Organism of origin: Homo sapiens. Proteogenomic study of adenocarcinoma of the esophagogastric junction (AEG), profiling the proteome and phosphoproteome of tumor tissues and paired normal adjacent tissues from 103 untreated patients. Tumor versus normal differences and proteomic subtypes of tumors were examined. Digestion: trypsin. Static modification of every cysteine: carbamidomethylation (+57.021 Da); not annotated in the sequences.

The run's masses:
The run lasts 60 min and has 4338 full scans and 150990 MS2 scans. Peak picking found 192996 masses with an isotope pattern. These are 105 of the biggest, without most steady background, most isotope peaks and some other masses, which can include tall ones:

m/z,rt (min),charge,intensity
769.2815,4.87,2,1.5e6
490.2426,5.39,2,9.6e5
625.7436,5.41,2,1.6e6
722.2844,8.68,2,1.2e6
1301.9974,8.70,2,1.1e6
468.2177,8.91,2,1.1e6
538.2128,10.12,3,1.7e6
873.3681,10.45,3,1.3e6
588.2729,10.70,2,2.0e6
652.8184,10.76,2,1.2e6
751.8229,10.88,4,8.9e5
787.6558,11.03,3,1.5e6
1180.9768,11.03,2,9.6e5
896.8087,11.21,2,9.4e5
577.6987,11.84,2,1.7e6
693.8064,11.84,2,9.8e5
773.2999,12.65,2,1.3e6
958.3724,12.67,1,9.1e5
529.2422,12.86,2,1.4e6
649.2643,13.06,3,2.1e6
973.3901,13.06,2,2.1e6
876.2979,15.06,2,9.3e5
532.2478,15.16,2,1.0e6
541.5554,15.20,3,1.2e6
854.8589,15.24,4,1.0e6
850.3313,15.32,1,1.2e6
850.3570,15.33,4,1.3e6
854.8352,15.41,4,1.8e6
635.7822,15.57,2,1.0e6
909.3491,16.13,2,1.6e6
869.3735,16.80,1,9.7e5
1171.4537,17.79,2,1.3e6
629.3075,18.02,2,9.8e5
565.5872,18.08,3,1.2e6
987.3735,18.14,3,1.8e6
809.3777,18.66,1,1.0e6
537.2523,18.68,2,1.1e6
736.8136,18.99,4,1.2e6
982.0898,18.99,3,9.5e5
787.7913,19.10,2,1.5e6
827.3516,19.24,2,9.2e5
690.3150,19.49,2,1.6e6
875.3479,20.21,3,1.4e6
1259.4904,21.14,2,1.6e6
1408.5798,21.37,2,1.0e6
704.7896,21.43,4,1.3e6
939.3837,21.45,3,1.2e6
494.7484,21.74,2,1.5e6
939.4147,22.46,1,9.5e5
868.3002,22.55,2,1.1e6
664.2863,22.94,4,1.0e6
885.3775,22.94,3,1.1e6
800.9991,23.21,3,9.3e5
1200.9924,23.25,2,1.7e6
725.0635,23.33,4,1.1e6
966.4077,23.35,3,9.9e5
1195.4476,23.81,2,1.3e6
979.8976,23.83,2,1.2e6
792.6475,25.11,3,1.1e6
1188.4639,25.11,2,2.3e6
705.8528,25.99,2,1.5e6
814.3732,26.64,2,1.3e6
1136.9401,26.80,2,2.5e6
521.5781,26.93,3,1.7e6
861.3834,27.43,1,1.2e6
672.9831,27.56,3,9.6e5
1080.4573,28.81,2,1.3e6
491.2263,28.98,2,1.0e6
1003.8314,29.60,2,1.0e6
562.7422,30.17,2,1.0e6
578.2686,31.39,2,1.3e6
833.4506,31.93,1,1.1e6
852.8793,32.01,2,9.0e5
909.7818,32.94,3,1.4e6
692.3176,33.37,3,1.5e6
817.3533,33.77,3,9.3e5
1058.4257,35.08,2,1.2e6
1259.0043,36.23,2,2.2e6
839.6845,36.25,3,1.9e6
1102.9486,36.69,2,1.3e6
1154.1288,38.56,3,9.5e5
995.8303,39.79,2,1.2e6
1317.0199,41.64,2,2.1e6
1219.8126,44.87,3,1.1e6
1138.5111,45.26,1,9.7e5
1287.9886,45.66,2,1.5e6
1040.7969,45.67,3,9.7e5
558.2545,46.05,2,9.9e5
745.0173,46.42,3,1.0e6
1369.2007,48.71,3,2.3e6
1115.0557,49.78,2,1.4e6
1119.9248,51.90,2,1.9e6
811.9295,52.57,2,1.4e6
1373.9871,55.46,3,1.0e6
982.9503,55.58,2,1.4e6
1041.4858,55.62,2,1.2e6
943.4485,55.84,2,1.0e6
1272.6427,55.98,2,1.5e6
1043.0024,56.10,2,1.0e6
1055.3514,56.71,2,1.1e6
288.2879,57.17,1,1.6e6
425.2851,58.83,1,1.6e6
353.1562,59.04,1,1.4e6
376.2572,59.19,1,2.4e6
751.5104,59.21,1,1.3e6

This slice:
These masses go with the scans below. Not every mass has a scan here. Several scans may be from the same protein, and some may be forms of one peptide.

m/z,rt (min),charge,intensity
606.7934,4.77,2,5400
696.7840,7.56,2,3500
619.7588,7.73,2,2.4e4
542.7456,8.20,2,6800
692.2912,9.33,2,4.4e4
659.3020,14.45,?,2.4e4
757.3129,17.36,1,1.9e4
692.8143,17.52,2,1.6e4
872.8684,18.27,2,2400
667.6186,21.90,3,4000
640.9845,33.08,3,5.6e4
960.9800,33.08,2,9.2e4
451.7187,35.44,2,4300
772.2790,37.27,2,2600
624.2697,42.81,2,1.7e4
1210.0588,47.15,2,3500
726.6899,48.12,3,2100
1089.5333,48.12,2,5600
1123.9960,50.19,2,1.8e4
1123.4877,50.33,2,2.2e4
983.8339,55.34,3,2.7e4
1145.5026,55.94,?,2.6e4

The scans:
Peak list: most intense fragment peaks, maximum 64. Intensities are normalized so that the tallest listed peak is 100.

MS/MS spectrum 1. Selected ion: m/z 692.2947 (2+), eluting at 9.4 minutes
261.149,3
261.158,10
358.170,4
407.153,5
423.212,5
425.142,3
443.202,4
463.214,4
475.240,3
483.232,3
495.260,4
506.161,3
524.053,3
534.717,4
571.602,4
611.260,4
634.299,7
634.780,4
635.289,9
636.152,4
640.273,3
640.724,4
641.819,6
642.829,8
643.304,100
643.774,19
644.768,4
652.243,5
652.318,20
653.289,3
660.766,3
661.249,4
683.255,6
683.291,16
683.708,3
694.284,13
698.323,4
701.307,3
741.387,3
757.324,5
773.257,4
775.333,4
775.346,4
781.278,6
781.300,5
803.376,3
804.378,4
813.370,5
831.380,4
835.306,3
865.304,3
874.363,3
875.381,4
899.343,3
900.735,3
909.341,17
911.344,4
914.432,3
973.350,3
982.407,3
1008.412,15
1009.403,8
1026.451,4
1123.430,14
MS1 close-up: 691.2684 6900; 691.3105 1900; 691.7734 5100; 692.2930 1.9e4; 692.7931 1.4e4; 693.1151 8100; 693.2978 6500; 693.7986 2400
Peak identities: y2 +NK 261.158, y4 +VD 475.240, y7 +AEQ 803.376, b6 652.243, b7 +E 781.278, b8 +Q 909.341, b9 +V 1008.412, b10 +D 1123.430, y3-18 358.170, y9-17 914.432, b5-98 483.232, precursor-98^2+ 643.304, precursor-18^2+ 683.291
Best match: RES[Phospho]GAAEQVDNK (0.99)

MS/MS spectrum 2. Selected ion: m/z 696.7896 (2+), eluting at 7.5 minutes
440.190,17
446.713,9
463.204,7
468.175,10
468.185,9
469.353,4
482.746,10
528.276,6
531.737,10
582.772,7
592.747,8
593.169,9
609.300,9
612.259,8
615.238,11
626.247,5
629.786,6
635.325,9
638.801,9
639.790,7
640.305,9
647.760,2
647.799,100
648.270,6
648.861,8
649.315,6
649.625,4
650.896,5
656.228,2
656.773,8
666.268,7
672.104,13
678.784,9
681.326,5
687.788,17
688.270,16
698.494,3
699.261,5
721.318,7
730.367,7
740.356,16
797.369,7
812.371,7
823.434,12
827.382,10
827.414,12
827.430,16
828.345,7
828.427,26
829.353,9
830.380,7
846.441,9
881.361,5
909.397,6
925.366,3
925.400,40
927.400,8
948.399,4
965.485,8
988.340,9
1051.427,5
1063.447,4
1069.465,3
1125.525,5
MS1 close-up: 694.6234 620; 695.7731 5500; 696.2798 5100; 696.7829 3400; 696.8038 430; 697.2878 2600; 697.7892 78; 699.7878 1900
Peak identities: y6 626.247, y8 +TT 828.345, y9 +P 925.400, y9^2+ 463.204, y10^2+ +H 531.737, b4 468.185, y6-98 528.276, y8-98 730.367, y9-98 827.430, y10-98^2+ 482.746, b6-18 648.270, b11-98 1051.427, b12-17^2+ 615.238, a4 440.190, precursor-98^2+ 647.799, precursor-18^2+ 687.788, precursor-17^2+ 688.270
Best match: NDTHPTTGSAS[Phospho]PK (0.65) / NDTHPTTGS[Phospho]ASPK (0.20)
Same sequence; the site is what is uncertain.

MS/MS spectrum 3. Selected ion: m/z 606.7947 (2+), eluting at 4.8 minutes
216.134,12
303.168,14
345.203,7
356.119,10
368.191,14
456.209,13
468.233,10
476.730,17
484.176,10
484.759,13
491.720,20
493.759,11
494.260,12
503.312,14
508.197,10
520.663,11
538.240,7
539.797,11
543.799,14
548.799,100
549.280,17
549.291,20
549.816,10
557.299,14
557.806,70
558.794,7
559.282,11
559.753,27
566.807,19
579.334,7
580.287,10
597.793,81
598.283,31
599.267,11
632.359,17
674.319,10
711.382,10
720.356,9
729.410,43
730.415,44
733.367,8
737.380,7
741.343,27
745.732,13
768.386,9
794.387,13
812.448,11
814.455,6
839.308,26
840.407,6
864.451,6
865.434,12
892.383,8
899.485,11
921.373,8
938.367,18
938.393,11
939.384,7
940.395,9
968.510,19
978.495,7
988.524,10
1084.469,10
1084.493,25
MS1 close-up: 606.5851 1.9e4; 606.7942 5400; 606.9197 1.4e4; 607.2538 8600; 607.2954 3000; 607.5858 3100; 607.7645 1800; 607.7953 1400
Peak identities: y4 503.312, y5 +E 632.359, y6 +P 729.410, y9 +SST[Phospho] 1084.493, b2 +KS 216.134, b3 +S 303.168, b4 +T[Phospho] 484.176, b7 +PEE 839.308, b8 +V 938.393, y7-98 812.448, y8-98 899.485, y9-98^2+ 493.759, b7-98 741.343, b8-98 840.407, b8-17 921.373, b9-98 968.510, b9-98^2+ 484.759, precursor-98^2+ 557.806, precursor-18^2+ 597.793, precursor-17^2+ 598.283, y9-98^2+ isotope 494.260
Best match: KSST[Phospho]PEEVKK (0.90) / KSS[Phospho]TPEEVKK (0.05)
Same sequence; the site is what is uncertain.

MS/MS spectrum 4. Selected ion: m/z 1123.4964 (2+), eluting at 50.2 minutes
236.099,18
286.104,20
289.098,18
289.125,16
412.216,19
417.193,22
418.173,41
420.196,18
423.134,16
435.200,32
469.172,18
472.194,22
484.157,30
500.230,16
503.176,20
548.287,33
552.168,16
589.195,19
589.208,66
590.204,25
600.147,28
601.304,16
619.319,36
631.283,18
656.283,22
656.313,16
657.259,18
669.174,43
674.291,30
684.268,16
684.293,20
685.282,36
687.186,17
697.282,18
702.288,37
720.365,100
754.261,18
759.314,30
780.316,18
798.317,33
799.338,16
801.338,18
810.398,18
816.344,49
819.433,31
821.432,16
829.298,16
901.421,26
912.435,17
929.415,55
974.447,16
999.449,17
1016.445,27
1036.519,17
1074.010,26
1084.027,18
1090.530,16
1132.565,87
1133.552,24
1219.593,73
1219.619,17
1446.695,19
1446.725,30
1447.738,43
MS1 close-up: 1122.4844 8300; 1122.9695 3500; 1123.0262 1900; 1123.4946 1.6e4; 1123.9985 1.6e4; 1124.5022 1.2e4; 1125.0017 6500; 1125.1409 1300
Peak identities: y3 +QCK 435.200, y4 +I 548.287, y5 +A 619.319, y6 +T 720.365, y7 +V 819.433, y10 +PSE 1132.565, y11 +S 1219.593, y14 +GGL 1446.725, b5 600.147, b6 +S 687.186, y3-17 418.173, y11-18^2+ 601.304, b3-98 286.104, b6-98 589.208, b6-18 669.174, b7-98 702.288, b8-98 759.314, b9-98 816.344, b10-98 929.415, b11-98 1016.445, internal QC 289.098, internal TDSL 417.193, y14 isotope 1447.738
Best match: S[Phospho]ESTDSLGGLSPSEVTAIQCK (0.70) / SES[Phospho]TDSLGGLSPSEVTAIQCK (0.15) / SESTDS[Phospho]LGGLSPSEVTAIQCK (0.05)
Same sequence; the site is what is uncertain.

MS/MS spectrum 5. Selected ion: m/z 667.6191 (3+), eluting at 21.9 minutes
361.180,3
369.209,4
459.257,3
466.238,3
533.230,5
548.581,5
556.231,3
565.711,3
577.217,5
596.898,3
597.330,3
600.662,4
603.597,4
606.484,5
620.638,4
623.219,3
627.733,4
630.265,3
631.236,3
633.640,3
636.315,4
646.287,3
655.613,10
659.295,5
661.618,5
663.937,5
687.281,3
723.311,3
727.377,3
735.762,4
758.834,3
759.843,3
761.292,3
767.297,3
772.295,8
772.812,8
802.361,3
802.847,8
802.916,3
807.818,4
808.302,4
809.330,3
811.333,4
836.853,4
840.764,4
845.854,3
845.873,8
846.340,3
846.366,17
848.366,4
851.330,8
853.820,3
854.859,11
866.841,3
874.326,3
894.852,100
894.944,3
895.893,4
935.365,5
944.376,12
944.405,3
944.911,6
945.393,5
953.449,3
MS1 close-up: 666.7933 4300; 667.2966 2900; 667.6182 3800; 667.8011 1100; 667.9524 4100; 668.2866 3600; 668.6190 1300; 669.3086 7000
Peak identities: y3 +GER 361.180, y9^2+ 565.711, y10^2+ +D 623.219, y13^2+ +GQL 772.295, y14^2+ +A 807.818, y15^2+ +S 851.330, y16^2+ +S 894.852, y16^3+ 596.898, y17^2+ +V 944.376, y7-98 761.292, y13-98^2+ 723.311, y14-98^2+ 758.834, y15-98^2+ 802.361, y16-98^2+ 845.873, y17-18^2+ 935.365, b4-18 369.209, precursor-18^3+ 661.618
Best match: IVSSAGQLDRDSDS[Phospho]EGER (0.50) / IVSSAGQLDRDS[Phospho]DSEGER (0.45)
Same sequence; the site is what is uncertain.

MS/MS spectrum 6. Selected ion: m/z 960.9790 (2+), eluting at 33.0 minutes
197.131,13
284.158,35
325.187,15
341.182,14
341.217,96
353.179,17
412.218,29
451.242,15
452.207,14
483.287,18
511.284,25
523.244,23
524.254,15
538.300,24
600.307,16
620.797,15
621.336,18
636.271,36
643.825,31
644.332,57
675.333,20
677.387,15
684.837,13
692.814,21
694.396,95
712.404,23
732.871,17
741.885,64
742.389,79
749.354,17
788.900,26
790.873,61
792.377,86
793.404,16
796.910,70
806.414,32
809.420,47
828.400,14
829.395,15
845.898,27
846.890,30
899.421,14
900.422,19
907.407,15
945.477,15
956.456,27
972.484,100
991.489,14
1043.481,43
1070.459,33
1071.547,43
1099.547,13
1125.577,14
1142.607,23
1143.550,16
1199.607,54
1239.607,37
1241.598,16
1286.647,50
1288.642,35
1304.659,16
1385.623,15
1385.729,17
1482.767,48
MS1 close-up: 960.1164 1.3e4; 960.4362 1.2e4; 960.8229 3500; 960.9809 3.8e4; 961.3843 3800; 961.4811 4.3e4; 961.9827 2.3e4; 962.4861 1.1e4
Peak identities: y6 636.271, y7 +R 792.377, y8 +D 907.407, y9 +Y 1070.459, y11^2+ +AV 620.797, y13^2+ +SG 692.814, y15^2+ +PV 790.873, b3 +IVQ 341.217, y6-98 538.300, y7-98 694.396, y8-98 809.420, y9-98 972.484, y10-98 1071.547, y11-98 1142.607, y12-98 1199.607, y12-98^2+ 600.307, y13-98 1286.647, y13-98^2+ 643.825, y14-98 1385.729, y15-98 1482.767, y15-98^2+ 741.885, y16-18^2+ 845.898, internal PVS 284.158, internal VQP 325.187, internal PVSG 341.182, internal QPVS 412.218, internal PVSGAV 511.284, y15-98^2+ isotope 742.389
Best match: IVQPVSGAVYDRPGAS[Phospho]PK (0.99)

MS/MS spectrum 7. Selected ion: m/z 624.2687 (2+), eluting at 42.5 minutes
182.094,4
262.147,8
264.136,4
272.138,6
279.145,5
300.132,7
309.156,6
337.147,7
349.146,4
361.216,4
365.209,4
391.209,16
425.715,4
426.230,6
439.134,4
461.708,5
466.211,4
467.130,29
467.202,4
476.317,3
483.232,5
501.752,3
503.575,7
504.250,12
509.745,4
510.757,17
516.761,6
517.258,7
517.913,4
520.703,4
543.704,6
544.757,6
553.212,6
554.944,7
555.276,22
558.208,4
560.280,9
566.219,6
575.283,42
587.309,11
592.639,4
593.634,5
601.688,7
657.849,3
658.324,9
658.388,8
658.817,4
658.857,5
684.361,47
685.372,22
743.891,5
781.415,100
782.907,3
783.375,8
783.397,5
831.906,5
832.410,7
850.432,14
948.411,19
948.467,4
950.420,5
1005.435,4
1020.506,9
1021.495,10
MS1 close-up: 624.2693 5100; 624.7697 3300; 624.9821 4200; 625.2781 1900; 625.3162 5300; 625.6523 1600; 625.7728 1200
Peak identities: y6 781.415, y6^2+ 391.209, y7 +S[Phospho] 948.411, y8 +G 1005.435, b3 +NQG 300.132, b4 +S[Phospho] 467.130, y7-98 850.432, y7-98^2+ 425.715, a3 272.138, a4 439.134, precursor-98^2+ 575.283
Best match: NQGS[Phospho]S[Phospho]LLGRR (0.60)

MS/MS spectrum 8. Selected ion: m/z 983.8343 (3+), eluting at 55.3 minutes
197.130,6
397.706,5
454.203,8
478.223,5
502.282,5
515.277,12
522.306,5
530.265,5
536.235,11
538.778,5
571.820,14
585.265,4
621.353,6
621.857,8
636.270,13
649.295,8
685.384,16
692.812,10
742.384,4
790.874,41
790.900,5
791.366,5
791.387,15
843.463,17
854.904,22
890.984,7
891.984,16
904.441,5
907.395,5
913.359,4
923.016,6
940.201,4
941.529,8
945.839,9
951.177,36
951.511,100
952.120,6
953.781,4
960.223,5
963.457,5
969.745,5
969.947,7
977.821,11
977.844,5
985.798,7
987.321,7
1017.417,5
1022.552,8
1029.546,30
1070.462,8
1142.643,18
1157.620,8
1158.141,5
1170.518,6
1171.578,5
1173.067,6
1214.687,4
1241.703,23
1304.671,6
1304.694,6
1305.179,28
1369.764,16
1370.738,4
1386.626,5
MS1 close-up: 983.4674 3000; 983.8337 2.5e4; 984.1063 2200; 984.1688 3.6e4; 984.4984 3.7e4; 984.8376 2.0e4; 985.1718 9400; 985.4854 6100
Peak identities: y6 636.270, y8 +DR 907.395, y8^2+ 454.203, y9 +Y 1070.462, y10^2+ +V 585.265, y12^2+ +GA 649.295, y13^2+ +S 692.812, y15^2+ +PV 790.874, y16^2+ +Q 854.904, y17^2+ +V 904.441, b7 843.463, b8 +W 1029.546, b8^2+ 515.277, b9 +I 1142.643, b9^2+ 571.820, b10 +V 1241.703, b10^2+ 621.353, b11 +Q 1369.764, b11^2+ 685.384, b16^2+ 890.984, b20^2+ 1157.620, b24-98^2+ 1304.694, precursor-98^3+ 951.177, precursor-18^3+ 977.844, b10^2+ isotope 621.857, precursor-98^3+ isotope 951.511
Best match: LIRPEYAWIVQPVSGAVYDRPGAS[Phospho]PK (0.45) / LIRPEYAWIVQPVSGAVY[Phospho]DRPGASPK (0.45)
Same sequence; the site is what is uncertain.

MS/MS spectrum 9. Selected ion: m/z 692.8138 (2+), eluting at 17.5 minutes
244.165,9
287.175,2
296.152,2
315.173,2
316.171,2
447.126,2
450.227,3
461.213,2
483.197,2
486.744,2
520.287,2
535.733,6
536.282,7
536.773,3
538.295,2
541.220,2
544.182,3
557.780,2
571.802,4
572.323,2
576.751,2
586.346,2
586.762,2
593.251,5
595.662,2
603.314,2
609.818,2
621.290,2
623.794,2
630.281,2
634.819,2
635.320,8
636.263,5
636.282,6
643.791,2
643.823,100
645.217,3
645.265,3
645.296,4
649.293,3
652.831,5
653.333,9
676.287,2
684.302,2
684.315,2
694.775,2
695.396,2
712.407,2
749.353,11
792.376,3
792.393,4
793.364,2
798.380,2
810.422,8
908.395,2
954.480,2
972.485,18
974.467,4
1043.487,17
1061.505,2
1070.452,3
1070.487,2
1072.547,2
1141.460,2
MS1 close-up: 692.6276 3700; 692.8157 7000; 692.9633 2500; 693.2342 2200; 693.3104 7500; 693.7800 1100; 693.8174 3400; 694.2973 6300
Against scan 6, this peptide measures about 536.33 Da lighter. Recurring here: that scan's y6, y7 and y9.
Peak identities: y2 +PK 244.165, y6 636.282, y7 +R 792.376, y9 +YD 1070.452, y9^2+ 535.733, y12^2+ +GAV 649.293, b6 593.251, b7 +R 749.353, b10 +PGA 974.467, b11 +S[Phospho] 1141.460, y6-98 538.295, y9-98 972.485, y9-98^2+ 486.744, y10-98^2+ 536.282, y10-17^2+ 576.751, y11-98^2+ 571.802, b11-98 1043.487, precursor-98^2+ 643.823, precursor-17^2+ 684.302
Best match: SGAVYDRPGAS[Phospho]PK (0.99)

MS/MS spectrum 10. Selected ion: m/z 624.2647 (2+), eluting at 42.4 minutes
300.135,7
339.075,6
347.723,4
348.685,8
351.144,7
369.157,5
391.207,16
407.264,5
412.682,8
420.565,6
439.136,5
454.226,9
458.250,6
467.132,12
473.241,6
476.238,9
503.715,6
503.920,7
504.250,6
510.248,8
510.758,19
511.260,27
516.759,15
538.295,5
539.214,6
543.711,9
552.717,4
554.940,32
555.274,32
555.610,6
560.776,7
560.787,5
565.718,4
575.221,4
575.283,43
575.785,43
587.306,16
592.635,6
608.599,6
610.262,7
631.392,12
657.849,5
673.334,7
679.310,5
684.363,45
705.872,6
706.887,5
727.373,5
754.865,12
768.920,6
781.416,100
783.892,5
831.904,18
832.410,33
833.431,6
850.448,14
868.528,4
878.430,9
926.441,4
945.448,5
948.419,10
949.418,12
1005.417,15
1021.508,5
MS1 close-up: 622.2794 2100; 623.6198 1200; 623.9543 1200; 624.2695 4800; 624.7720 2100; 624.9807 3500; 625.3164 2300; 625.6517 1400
Peak identities: y6 781.416, y6^2+ 391.207, y7 +S[Phospho] 948.419, y8 +G 1005.417, b3 +NQG 300.135, b4 +S[Phospho] 467.132, y7-98 850.448, y8-98^2+ 454.226, b4-98 369.157, a4 439.136, precursor-98^2+ 575.283, precursor-98^2+ isotope 575.785, y7 isotope 949.418
Best match: NQGS[Phospho]S[Phospho]LLGRR (0.85)

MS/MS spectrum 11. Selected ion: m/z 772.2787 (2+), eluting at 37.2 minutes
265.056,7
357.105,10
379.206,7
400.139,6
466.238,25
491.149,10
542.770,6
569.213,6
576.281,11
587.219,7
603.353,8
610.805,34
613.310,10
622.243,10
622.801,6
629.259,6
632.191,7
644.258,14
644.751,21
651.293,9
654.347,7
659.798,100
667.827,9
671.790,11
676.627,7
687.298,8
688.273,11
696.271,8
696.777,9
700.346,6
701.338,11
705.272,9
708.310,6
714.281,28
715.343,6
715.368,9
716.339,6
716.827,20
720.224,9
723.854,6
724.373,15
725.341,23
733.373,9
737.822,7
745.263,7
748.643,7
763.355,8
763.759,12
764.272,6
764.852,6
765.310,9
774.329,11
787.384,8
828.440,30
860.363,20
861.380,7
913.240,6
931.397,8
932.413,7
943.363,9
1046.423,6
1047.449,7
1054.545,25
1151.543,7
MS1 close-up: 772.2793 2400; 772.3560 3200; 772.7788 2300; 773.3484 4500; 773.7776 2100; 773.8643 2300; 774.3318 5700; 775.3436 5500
Peak identities: y3 +GFR 379.206, y4 +S 466.238, y5 +F 613.310, y6 +S 700.346, y7 +C 860.363, y8 +A 931.397, y9 +D 1046.423, y12-98^2+ 644.258, b5-98 400.139, b9-18 913.240, precursor-17^2+ 763.759
Best match: ASS[Phospho]GDDACSFSGFR (0.70) / AS[Phospho]SGDDACSFSGFR (0.30)
Same sequence; the site is what is uncertain.

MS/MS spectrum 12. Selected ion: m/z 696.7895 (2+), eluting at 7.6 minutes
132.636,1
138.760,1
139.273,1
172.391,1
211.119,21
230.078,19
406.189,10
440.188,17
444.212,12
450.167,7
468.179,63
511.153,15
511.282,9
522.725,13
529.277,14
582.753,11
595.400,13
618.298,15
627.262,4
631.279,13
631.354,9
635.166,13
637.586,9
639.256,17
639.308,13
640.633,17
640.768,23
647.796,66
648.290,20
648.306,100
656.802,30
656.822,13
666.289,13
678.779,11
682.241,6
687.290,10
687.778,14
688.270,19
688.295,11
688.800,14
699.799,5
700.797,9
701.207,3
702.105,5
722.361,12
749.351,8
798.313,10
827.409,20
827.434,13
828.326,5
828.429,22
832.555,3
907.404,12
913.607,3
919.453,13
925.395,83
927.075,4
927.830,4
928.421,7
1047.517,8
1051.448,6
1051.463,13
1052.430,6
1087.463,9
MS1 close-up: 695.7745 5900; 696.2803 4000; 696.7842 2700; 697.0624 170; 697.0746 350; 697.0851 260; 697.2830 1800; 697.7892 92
Peak identities: y9 925.395, b2 +ND 230.078, b4 +TH 468.179, b6 +PT 666.289, y9-98 827.434, y9-18 907.404, y10-18^2+ 522.725, b4-18 450.167, b11-98 1051.448, a4 440.188, precursor-98^2+ 647.796, precursor-18^2+ 687.778, precursor-17^2+ 688.270, internal PTTGS 444.212
Best match: NDTHPTTGSAS[Phospho]PK (0.55) / NDTHPTT[Phospho]GSASPK (0.15) / NDTHPTTGS[Phospho]ASPK (0.15)
Same sequence; the site is what is uncertain.

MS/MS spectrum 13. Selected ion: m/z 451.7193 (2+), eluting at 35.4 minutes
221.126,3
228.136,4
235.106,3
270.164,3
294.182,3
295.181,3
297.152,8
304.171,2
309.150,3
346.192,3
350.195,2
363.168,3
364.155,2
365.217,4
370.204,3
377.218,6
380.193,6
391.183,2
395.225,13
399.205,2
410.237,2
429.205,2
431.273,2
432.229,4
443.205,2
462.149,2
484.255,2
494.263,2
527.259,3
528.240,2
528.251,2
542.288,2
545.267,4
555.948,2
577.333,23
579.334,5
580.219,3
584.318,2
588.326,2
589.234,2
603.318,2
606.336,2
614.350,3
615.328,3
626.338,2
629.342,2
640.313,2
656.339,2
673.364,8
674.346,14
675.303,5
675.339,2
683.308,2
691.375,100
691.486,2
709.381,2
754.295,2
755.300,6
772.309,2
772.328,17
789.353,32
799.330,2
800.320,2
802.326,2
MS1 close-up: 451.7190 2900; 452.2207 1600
Peak identities: y2 +FK 294.182, y3 +T 395.225, y5 +S[Phospho]L 675.303, y6 +N 789.353, b2 +IN 228.136, y3-18 377.218, y5-98 577.333, y6-98 691.375, y6-17 772.328, y6-98^2+ 346.192, b3-98 297.152, b4-98 410.237, precursor-17^2+ 443.205
Best match: INS[Phospho]LTFK (0.95)

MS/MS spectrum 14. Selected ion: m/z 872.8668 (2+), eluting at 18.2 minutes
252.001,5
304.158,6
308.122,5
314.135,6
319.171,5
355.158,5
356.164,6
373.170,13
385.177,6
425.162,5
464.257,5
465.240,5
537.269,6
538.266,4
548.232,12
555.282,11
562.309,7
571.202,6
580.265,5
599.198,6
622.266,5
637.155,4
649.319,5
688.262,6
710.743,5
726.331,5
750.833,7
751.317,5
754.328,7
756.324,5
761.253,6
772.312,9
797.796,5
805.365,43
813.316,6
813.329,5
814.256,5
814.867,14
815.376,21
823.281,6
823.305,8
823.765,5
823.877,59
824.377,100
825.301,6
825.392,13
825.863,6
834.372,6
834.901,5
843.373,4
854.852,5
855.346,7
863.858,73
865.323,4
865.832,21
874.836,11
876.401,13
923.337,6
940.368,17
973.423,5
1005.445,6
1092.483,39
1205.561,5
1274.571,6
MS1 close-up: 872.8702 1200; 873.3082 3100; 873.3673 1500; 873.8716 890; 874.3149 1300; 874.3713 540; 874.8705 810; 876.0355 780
Peak identities: y7 805.365, y8 +A 876.401, y9 +E 1005.445, y10 +S 1092.483, y11 +L 1205.561, y13^2+ +KS[Phospho] 750.833, b3 +EDK 373.170, b8 940.368, y12-98 1274.571, b3-18 355.158, b5-98 555.282, b8-17 923.337, precursor-98^2+ 823.877, precursor-18^2+ 863.858, precursor-98^2+ isotope 824.377
Best match: EDKS[Phospho]LSEAPEDTSTR (0.99)

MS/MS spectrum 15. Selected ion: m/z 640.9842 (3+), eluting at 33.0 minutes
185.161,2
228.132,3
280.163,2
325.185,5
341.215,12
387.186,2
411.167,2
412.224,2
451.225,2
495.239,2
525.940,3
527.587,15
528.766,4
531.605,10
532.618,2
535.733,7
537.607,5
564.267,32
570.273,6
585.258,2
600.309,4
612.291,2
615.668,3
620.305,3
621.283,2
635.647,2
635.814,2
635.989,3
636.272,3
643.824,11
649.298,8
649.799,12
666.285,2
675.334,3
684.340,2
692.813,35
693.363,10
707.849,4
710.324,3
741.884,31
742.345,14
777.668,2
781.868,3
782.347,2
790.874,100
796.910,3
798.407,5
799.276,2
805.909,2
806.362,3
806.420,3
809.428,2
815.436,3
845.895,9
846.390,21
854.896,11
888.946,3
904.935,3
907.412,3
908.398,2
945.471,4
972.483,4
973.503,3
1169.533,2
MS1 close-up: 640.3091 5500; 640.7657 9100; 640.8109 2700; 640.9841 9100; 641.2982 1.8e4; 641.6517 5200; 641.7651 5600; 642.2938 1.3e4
Same neutral mass as scan 6, in a different charge state and at about the same time. Shared peaks include scan 6's b3, y6, y8, y13^2+ and y15^2+.
Peak identities: y3 +S[Phospho]PK 411.167, y6 +PGA 636.272, y8 +DR 907.412, y9^2+ +Y 535.733, y10 +V 1169.533, y12^2+ +GA 649.298, y13^2+ +S 692.813, y14^2+ +V 742.345, y15^2+ +P 790.874, y15^3+ 527.587, y16^2+ +Q 854.896, y16^3+ 570.273, b3 +IVQ 341.215, y8-98 809.428, y9-98 972.483, y12-98^2+ 600.309, y13-98^2+ 643.824, y14-98^2+ 693.363, y15-98^2+ 741.884, y15-18^2+ 781.868, y16-98^2+ 805.909, y16-18^2+ 845.895, y16-17^2+ 846.390, a2 185.161, internal VQ 228.132, internal VQP 325.185, y12^2+ isotope 649.799
Best match: IVQPVSGAVYDRPGAS[Phospho]PK (0.99)

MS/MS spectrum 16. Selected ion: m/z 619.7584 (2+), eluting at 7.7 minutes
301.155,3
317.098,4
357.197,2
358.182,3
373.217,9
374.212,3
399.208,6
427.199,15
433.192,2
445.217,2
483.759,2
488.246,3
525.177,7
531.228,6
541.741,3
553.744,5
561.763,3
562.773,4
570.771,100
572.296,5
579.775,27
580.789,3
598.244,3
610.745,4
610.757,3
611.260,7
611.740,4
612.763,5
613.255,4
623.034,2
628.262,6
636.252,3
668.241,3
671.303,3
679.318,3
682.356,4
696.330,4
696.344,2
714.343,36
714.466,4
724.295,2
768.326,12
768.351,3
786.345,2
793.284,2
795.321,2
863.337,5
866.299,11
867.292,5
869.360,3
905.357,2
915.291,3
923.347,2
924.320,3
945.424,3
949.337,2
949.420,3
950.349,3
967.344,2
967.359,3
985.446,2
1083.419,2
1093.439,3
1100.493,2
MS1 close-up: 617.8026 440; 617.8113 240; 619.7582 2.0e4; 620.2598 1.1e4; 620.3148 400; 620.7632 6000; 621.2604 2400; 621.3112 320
Peak identities: y3 +TPR 373.217, y4 +D 488.246, y6 +PE 714.343, b4 358.182, b5 +S[Phospho] 525.177, b8 +PED 866.299, b9 +T 967.359, y6-18 696.330, y7-18 863.337, b5-98 427.199, b8-98 768.326, b9-98 869.360, b9-18 949.337, precursor-98^2+ 570.771, precursor-18^2+ 610.757, b9-18 isotope 950.349
Best match: RGSGS[Phospho]PEDTPR (0.99)

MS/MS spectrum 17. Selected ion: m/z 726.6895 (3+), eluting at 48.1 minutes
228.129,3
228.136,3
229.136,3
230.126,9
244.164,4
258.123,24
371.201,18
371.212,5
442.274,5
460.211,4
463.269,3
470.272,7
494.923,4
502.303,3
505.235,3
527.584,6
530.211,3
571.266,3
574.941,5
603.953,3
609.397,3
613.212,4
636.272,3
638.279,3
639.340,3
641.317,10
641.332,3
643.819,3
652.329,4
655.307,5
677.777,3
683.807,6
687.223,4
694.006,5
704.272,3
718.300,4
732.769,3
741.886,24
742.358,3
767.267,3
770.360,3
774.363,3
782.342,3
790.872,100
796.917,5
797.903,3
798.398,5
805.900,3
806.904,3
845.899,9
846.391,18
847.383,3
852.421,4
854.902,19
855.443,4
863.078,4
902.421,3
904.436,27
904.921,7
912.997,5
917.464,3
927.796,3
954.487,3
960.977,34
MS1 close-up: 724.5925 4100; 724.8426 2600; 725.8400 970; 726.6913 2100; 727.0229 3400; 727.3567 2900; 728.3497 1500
Compared with scan 15, this peptide measures about 257.12 Da heavier. The peaks in common include that scan's y6, y15^2+ and y16^2+.
Peak identities: y2 +PK 244.164, y6 636.272, y15^2+ 790.872, y16^2+ +Q 854.902, y17^2+ +V 904.436, y18^2+ +I 960.977, b2 +AW 258.123, b4 +IV 470.272, y7-18 774.363, y13-98^2+ 643.819, y13-18^2+ 683.807, y15-98^2+ 741.886, y16-18^2+ 845.899, y16-17^2+ 846.391, y17-98^2+ 855.443, a2 230.126
Best match: AWIVQPVSGAVYDRPGAS[Phospho]PK (0.90)

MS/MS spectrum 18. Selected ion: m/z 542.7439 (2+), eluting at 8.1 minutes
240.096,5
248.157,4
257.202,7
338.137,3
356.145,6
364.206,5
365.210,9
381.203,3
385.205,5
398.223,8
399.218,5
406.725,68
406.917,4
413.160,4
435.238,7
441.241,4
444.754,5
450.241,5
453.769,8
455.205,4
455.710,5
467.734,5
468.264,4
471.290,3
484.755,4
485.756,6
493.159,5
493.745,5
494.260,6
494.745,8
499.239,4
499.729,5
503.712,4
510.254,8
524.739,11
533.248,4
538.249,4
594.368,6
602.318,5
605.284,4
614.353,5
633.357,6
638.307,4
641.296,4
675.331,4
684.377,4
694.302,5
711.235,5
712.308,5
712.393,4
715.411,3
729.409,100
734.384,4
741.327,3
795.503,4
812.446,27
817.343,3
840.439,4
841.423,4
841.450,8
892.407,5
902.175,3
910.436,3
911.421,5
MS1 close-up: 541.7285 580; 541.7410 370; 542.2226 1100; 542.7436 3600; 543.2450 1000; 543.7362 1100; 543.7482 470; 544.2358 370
Peak identities: y6 729.409, y6^2+ 365.210, y7 +T[Phospho] 910.436, y7^2+ 455.710, y8^2+ +S 499.239, b6 711.235, y5-18 614.353, y6-17 712.393, y7-98 812.446, y7-18 892.407, y7-98^2+ 406.725, y8-98^2+ 450.241, b7-98 712.308, internal PEE-18 338.137, internal PEE 356.145
Best match: SST[Phospho]PEEVKK (0.98)

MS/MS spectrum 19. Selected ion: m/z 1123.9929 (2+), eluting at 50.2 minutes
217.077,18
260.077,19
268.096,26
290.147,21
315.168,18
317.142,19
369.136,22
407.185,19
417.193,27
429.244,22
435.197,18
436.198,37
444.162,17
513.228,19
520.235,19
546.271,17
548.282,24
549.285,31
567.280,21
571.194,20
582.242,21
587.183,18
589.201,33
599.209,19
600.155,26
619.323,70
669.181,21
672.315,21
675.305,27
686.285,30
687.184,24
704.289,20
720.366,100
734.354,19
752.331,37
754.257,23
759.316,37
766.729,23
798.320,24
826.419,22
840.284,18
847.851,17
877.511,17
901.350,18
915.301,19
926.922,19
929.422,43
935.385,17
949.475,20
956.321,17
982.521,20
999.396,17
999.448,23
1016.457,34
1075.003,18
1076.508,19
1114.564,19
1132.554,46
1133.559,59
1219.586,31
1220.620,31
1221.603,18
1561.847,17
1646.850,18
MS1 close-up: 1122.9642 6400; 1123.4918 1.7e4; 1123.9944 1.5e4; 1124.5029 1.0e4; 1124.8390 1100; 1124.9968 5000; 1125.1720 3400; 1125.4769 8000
Peak identities: y3 +QCK 435.197, y4 +I 548.282, y5 +A 619.323, y6 +T 720.366, y10 1132.554, y11 +S 1219.586, y16 1646.850, b5 600.155, b6 +S 687.184, y10-18 1114.564, b6-98 589.201, b6-18 669.181, b8-98 759.316, b10-98 929.422, b11-98 1016.457, internal TDSL 417.193, y4 isotope 549.285, y10 isotope 1133.559
Best match: S[Phospho]ESTDSLGGLSPSEVTAIQCK isolated at M+1 (0.45) / SES[Phospho]TDSLGGLSPSEVTAIQCK isolated at M+1 (0.30) / SEST[Phospho]DSLGGLSPSEVTAIQCK isolated at M+1 (0.10) / SESTDS[Phospho]LGGLSPSEVTAIQCK isolated at M+1 (0.05)
Same sequence; the site is what is uncertain.

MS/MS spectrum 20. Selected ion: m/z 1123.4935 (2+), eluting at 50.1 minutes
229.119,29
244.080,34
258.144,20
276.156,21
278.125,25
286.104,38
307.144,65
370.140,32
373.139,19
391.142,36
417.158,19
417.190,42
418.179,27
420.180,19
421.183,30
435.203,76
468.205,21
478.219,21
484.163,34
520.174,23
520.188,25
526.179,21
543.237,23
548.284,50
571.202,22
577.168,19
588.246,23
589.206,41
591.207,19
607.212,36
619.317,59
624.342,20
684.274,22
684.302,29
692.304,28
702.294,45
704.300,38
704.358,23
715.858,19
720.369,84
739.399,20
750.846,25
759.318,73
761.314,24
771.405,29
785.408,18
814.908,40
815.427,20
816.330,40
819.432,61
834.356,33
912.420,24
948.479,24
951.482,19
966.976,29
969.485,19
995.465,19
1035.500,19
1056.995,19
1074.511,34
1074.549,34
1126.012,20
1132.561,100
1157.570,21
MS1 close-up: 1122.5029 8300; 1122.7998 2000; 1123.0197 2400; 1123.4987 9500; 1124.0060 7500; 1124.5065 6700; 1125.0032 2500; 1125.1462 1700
Peak identities: y2 +CK 307.144, y3 +Q 435.203, y4 +I 548.284, y5 +A 619.317, y6 +T 720.369, y7 +V 819.432, y8 +E 948.479, y9 +S 1035.500, y10 +P 1132.561, b5 520.188, b6 +S 607.212, b9 +LGG 834.356, y3-18 417.190, y3-17 418.179, y15-98^2+ 771.405, y16-98^2+ 814.908, y17-18^2+ 912.420, b3-18 286.104, b6-18 589.206, b7-18 702.294, b8-18 759.318, b9-18 816.330, precursor-98^2+ 1074.511, internal EV 229.119, internal SLG 258.144, internal STDS 391.142
Best match: SESTDSLGGLS[Phospho]PSEVTAIQCK (0.90) / SESTDS[Phospho]LGGLSPSEVTAIQCK (0.05)
Same sequence; the site is what is uncertain.

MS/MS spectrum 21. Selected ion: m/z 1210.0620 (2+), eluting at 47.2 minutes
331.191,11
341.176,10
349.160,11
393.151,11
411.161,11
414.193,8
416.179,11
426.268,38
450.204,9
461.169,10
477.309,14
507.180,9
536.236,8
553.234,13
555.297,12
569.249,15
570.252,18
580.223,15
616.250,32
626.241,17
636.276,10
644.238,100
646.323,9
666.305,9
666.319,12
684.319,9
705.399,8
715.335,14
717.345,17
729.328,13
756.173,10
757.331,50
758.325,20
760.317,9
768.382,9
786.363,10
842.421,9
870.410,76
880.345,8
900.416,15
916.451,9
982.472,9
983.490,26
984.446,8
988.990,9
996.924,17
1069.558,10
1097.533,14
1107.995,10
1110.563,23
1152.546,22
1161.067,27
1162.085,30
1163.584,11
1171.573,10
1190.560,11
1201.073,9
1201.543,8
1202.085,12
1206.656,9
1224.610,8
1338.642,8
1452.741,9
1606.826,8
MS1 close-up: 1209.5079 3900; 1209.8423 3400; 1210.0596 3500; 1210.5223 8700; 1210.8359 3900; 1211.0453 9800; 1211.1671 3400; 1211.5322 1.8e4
Peak identities: y3 +S[Phospho]PK 411.161, b5 507.180, b6 +H 644.238, b7 +I 757.331, b8 +L 870.410, b9 +I 983.490, b10 +N 1097.533, b14^2+ 768.382, y3-18 393.151, y4-98 426.268, y6-98 715.335, y8-98 900.416, y10-98 1110.563, y11-98 1224.610, y12-98 1338.642, a6 616.250, a7 729.328, precursor-98^2+ 1161.067, precursor-17^2+ 1201.543
Best match: TSSACHILINNPINACELS[Phospho]PK (0.99)

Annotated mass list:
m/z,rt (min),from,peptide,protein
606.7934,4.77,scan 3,KSST[Phospho]PEEVKK (site uncertain),CFL1
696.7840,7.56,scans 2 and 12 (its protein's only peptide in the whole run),NDTHPTTGSAS[Phospho]PK (site uncertain),CD33 (rests on one peptide)
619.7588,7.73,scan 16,RGSGS[Phospho]PEDTPR,DOCK6
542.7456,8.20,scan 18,SST[Phospho]PEEVKK,CFL1
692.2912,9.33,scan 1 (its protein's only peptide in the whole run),RES[Phospho]GAAEQVDNK,ANKFY1 (rests on one peptide)
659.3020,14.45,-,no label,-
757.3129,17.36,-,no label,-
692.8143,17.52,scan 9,SGAVYDRPGAS[Phospho]PK,NUP160
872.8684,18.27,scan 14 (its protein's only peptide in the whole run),EDKS[Phospho]LSEAPEDTSTR,EIF2D (rests on one peptide)
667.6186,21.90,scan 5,IVSSAGQLDRDSDS[Phospho]EGER (site uncertain),DOCK6
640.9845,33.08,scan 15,IVQPVSGAVYDRPGAS[Phospho]PK,NUP160
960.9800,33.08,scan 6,IVQPVSGAVYDRPGAS[Phospho]PK,NUP160
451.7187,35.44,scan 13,INS[Phospho]LTFK,DOCK6
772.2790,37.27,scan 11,ASS[Phospho]GDDACSFSGFR (site uncertain),DOCK6
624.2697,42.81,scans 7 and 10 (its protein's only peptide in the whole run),NQGS[Phospho]S[Phospho]LLGRR,FFAR2 (rests on one peptide)
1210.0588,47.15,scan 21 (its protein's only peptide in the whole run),TSSACHILINNPINACELS[Phospho]PK,CCP110 (rests on one peptide)
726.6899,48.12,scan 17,AWIVQPVSGAVYDRPGAS[Phospho]PK,NUP160
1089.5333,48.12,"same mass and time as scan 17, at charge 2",AWIVQPVSGAVYDRPGAS[Phospho]PK,NUP160
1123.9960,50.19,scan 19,S[Phospho]ESTDSLGGLSPSEVTAIQCK isolated at M+1 (site uncertain),MCM3AP
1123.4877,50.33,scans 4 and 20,SESTDSLGGLS[Phospho]PSEVTAIQCK (site uncertain),MCM3AP
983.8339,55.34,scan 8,LIRPEYAWIVQPVSGAVYDRPGAS[Phospho]PK (site uncertain),NUP160
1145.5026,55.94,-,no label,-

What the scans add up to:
- Scans 3 and 18: 2 peptides of Cofilin-1 (CFL1, P23528). These scans cover residues 22-31 of its 166 residues.
- Scans 5, 11, 13 and 16: 4 peptides of Dedicator of cytokinesis protein 6 (DOCK6, Q96HP0). These scans cover residues 174-184, 404-421, 437-450 and 1306-1312 of its 2047 residues.
- Scans 6, 8, 9, 15 and 17: 4 peptides of Nuclear pore complex protein Nup160 (NUP160, Q12769). These scans cover residues 1134-1159 of its 1436 residues.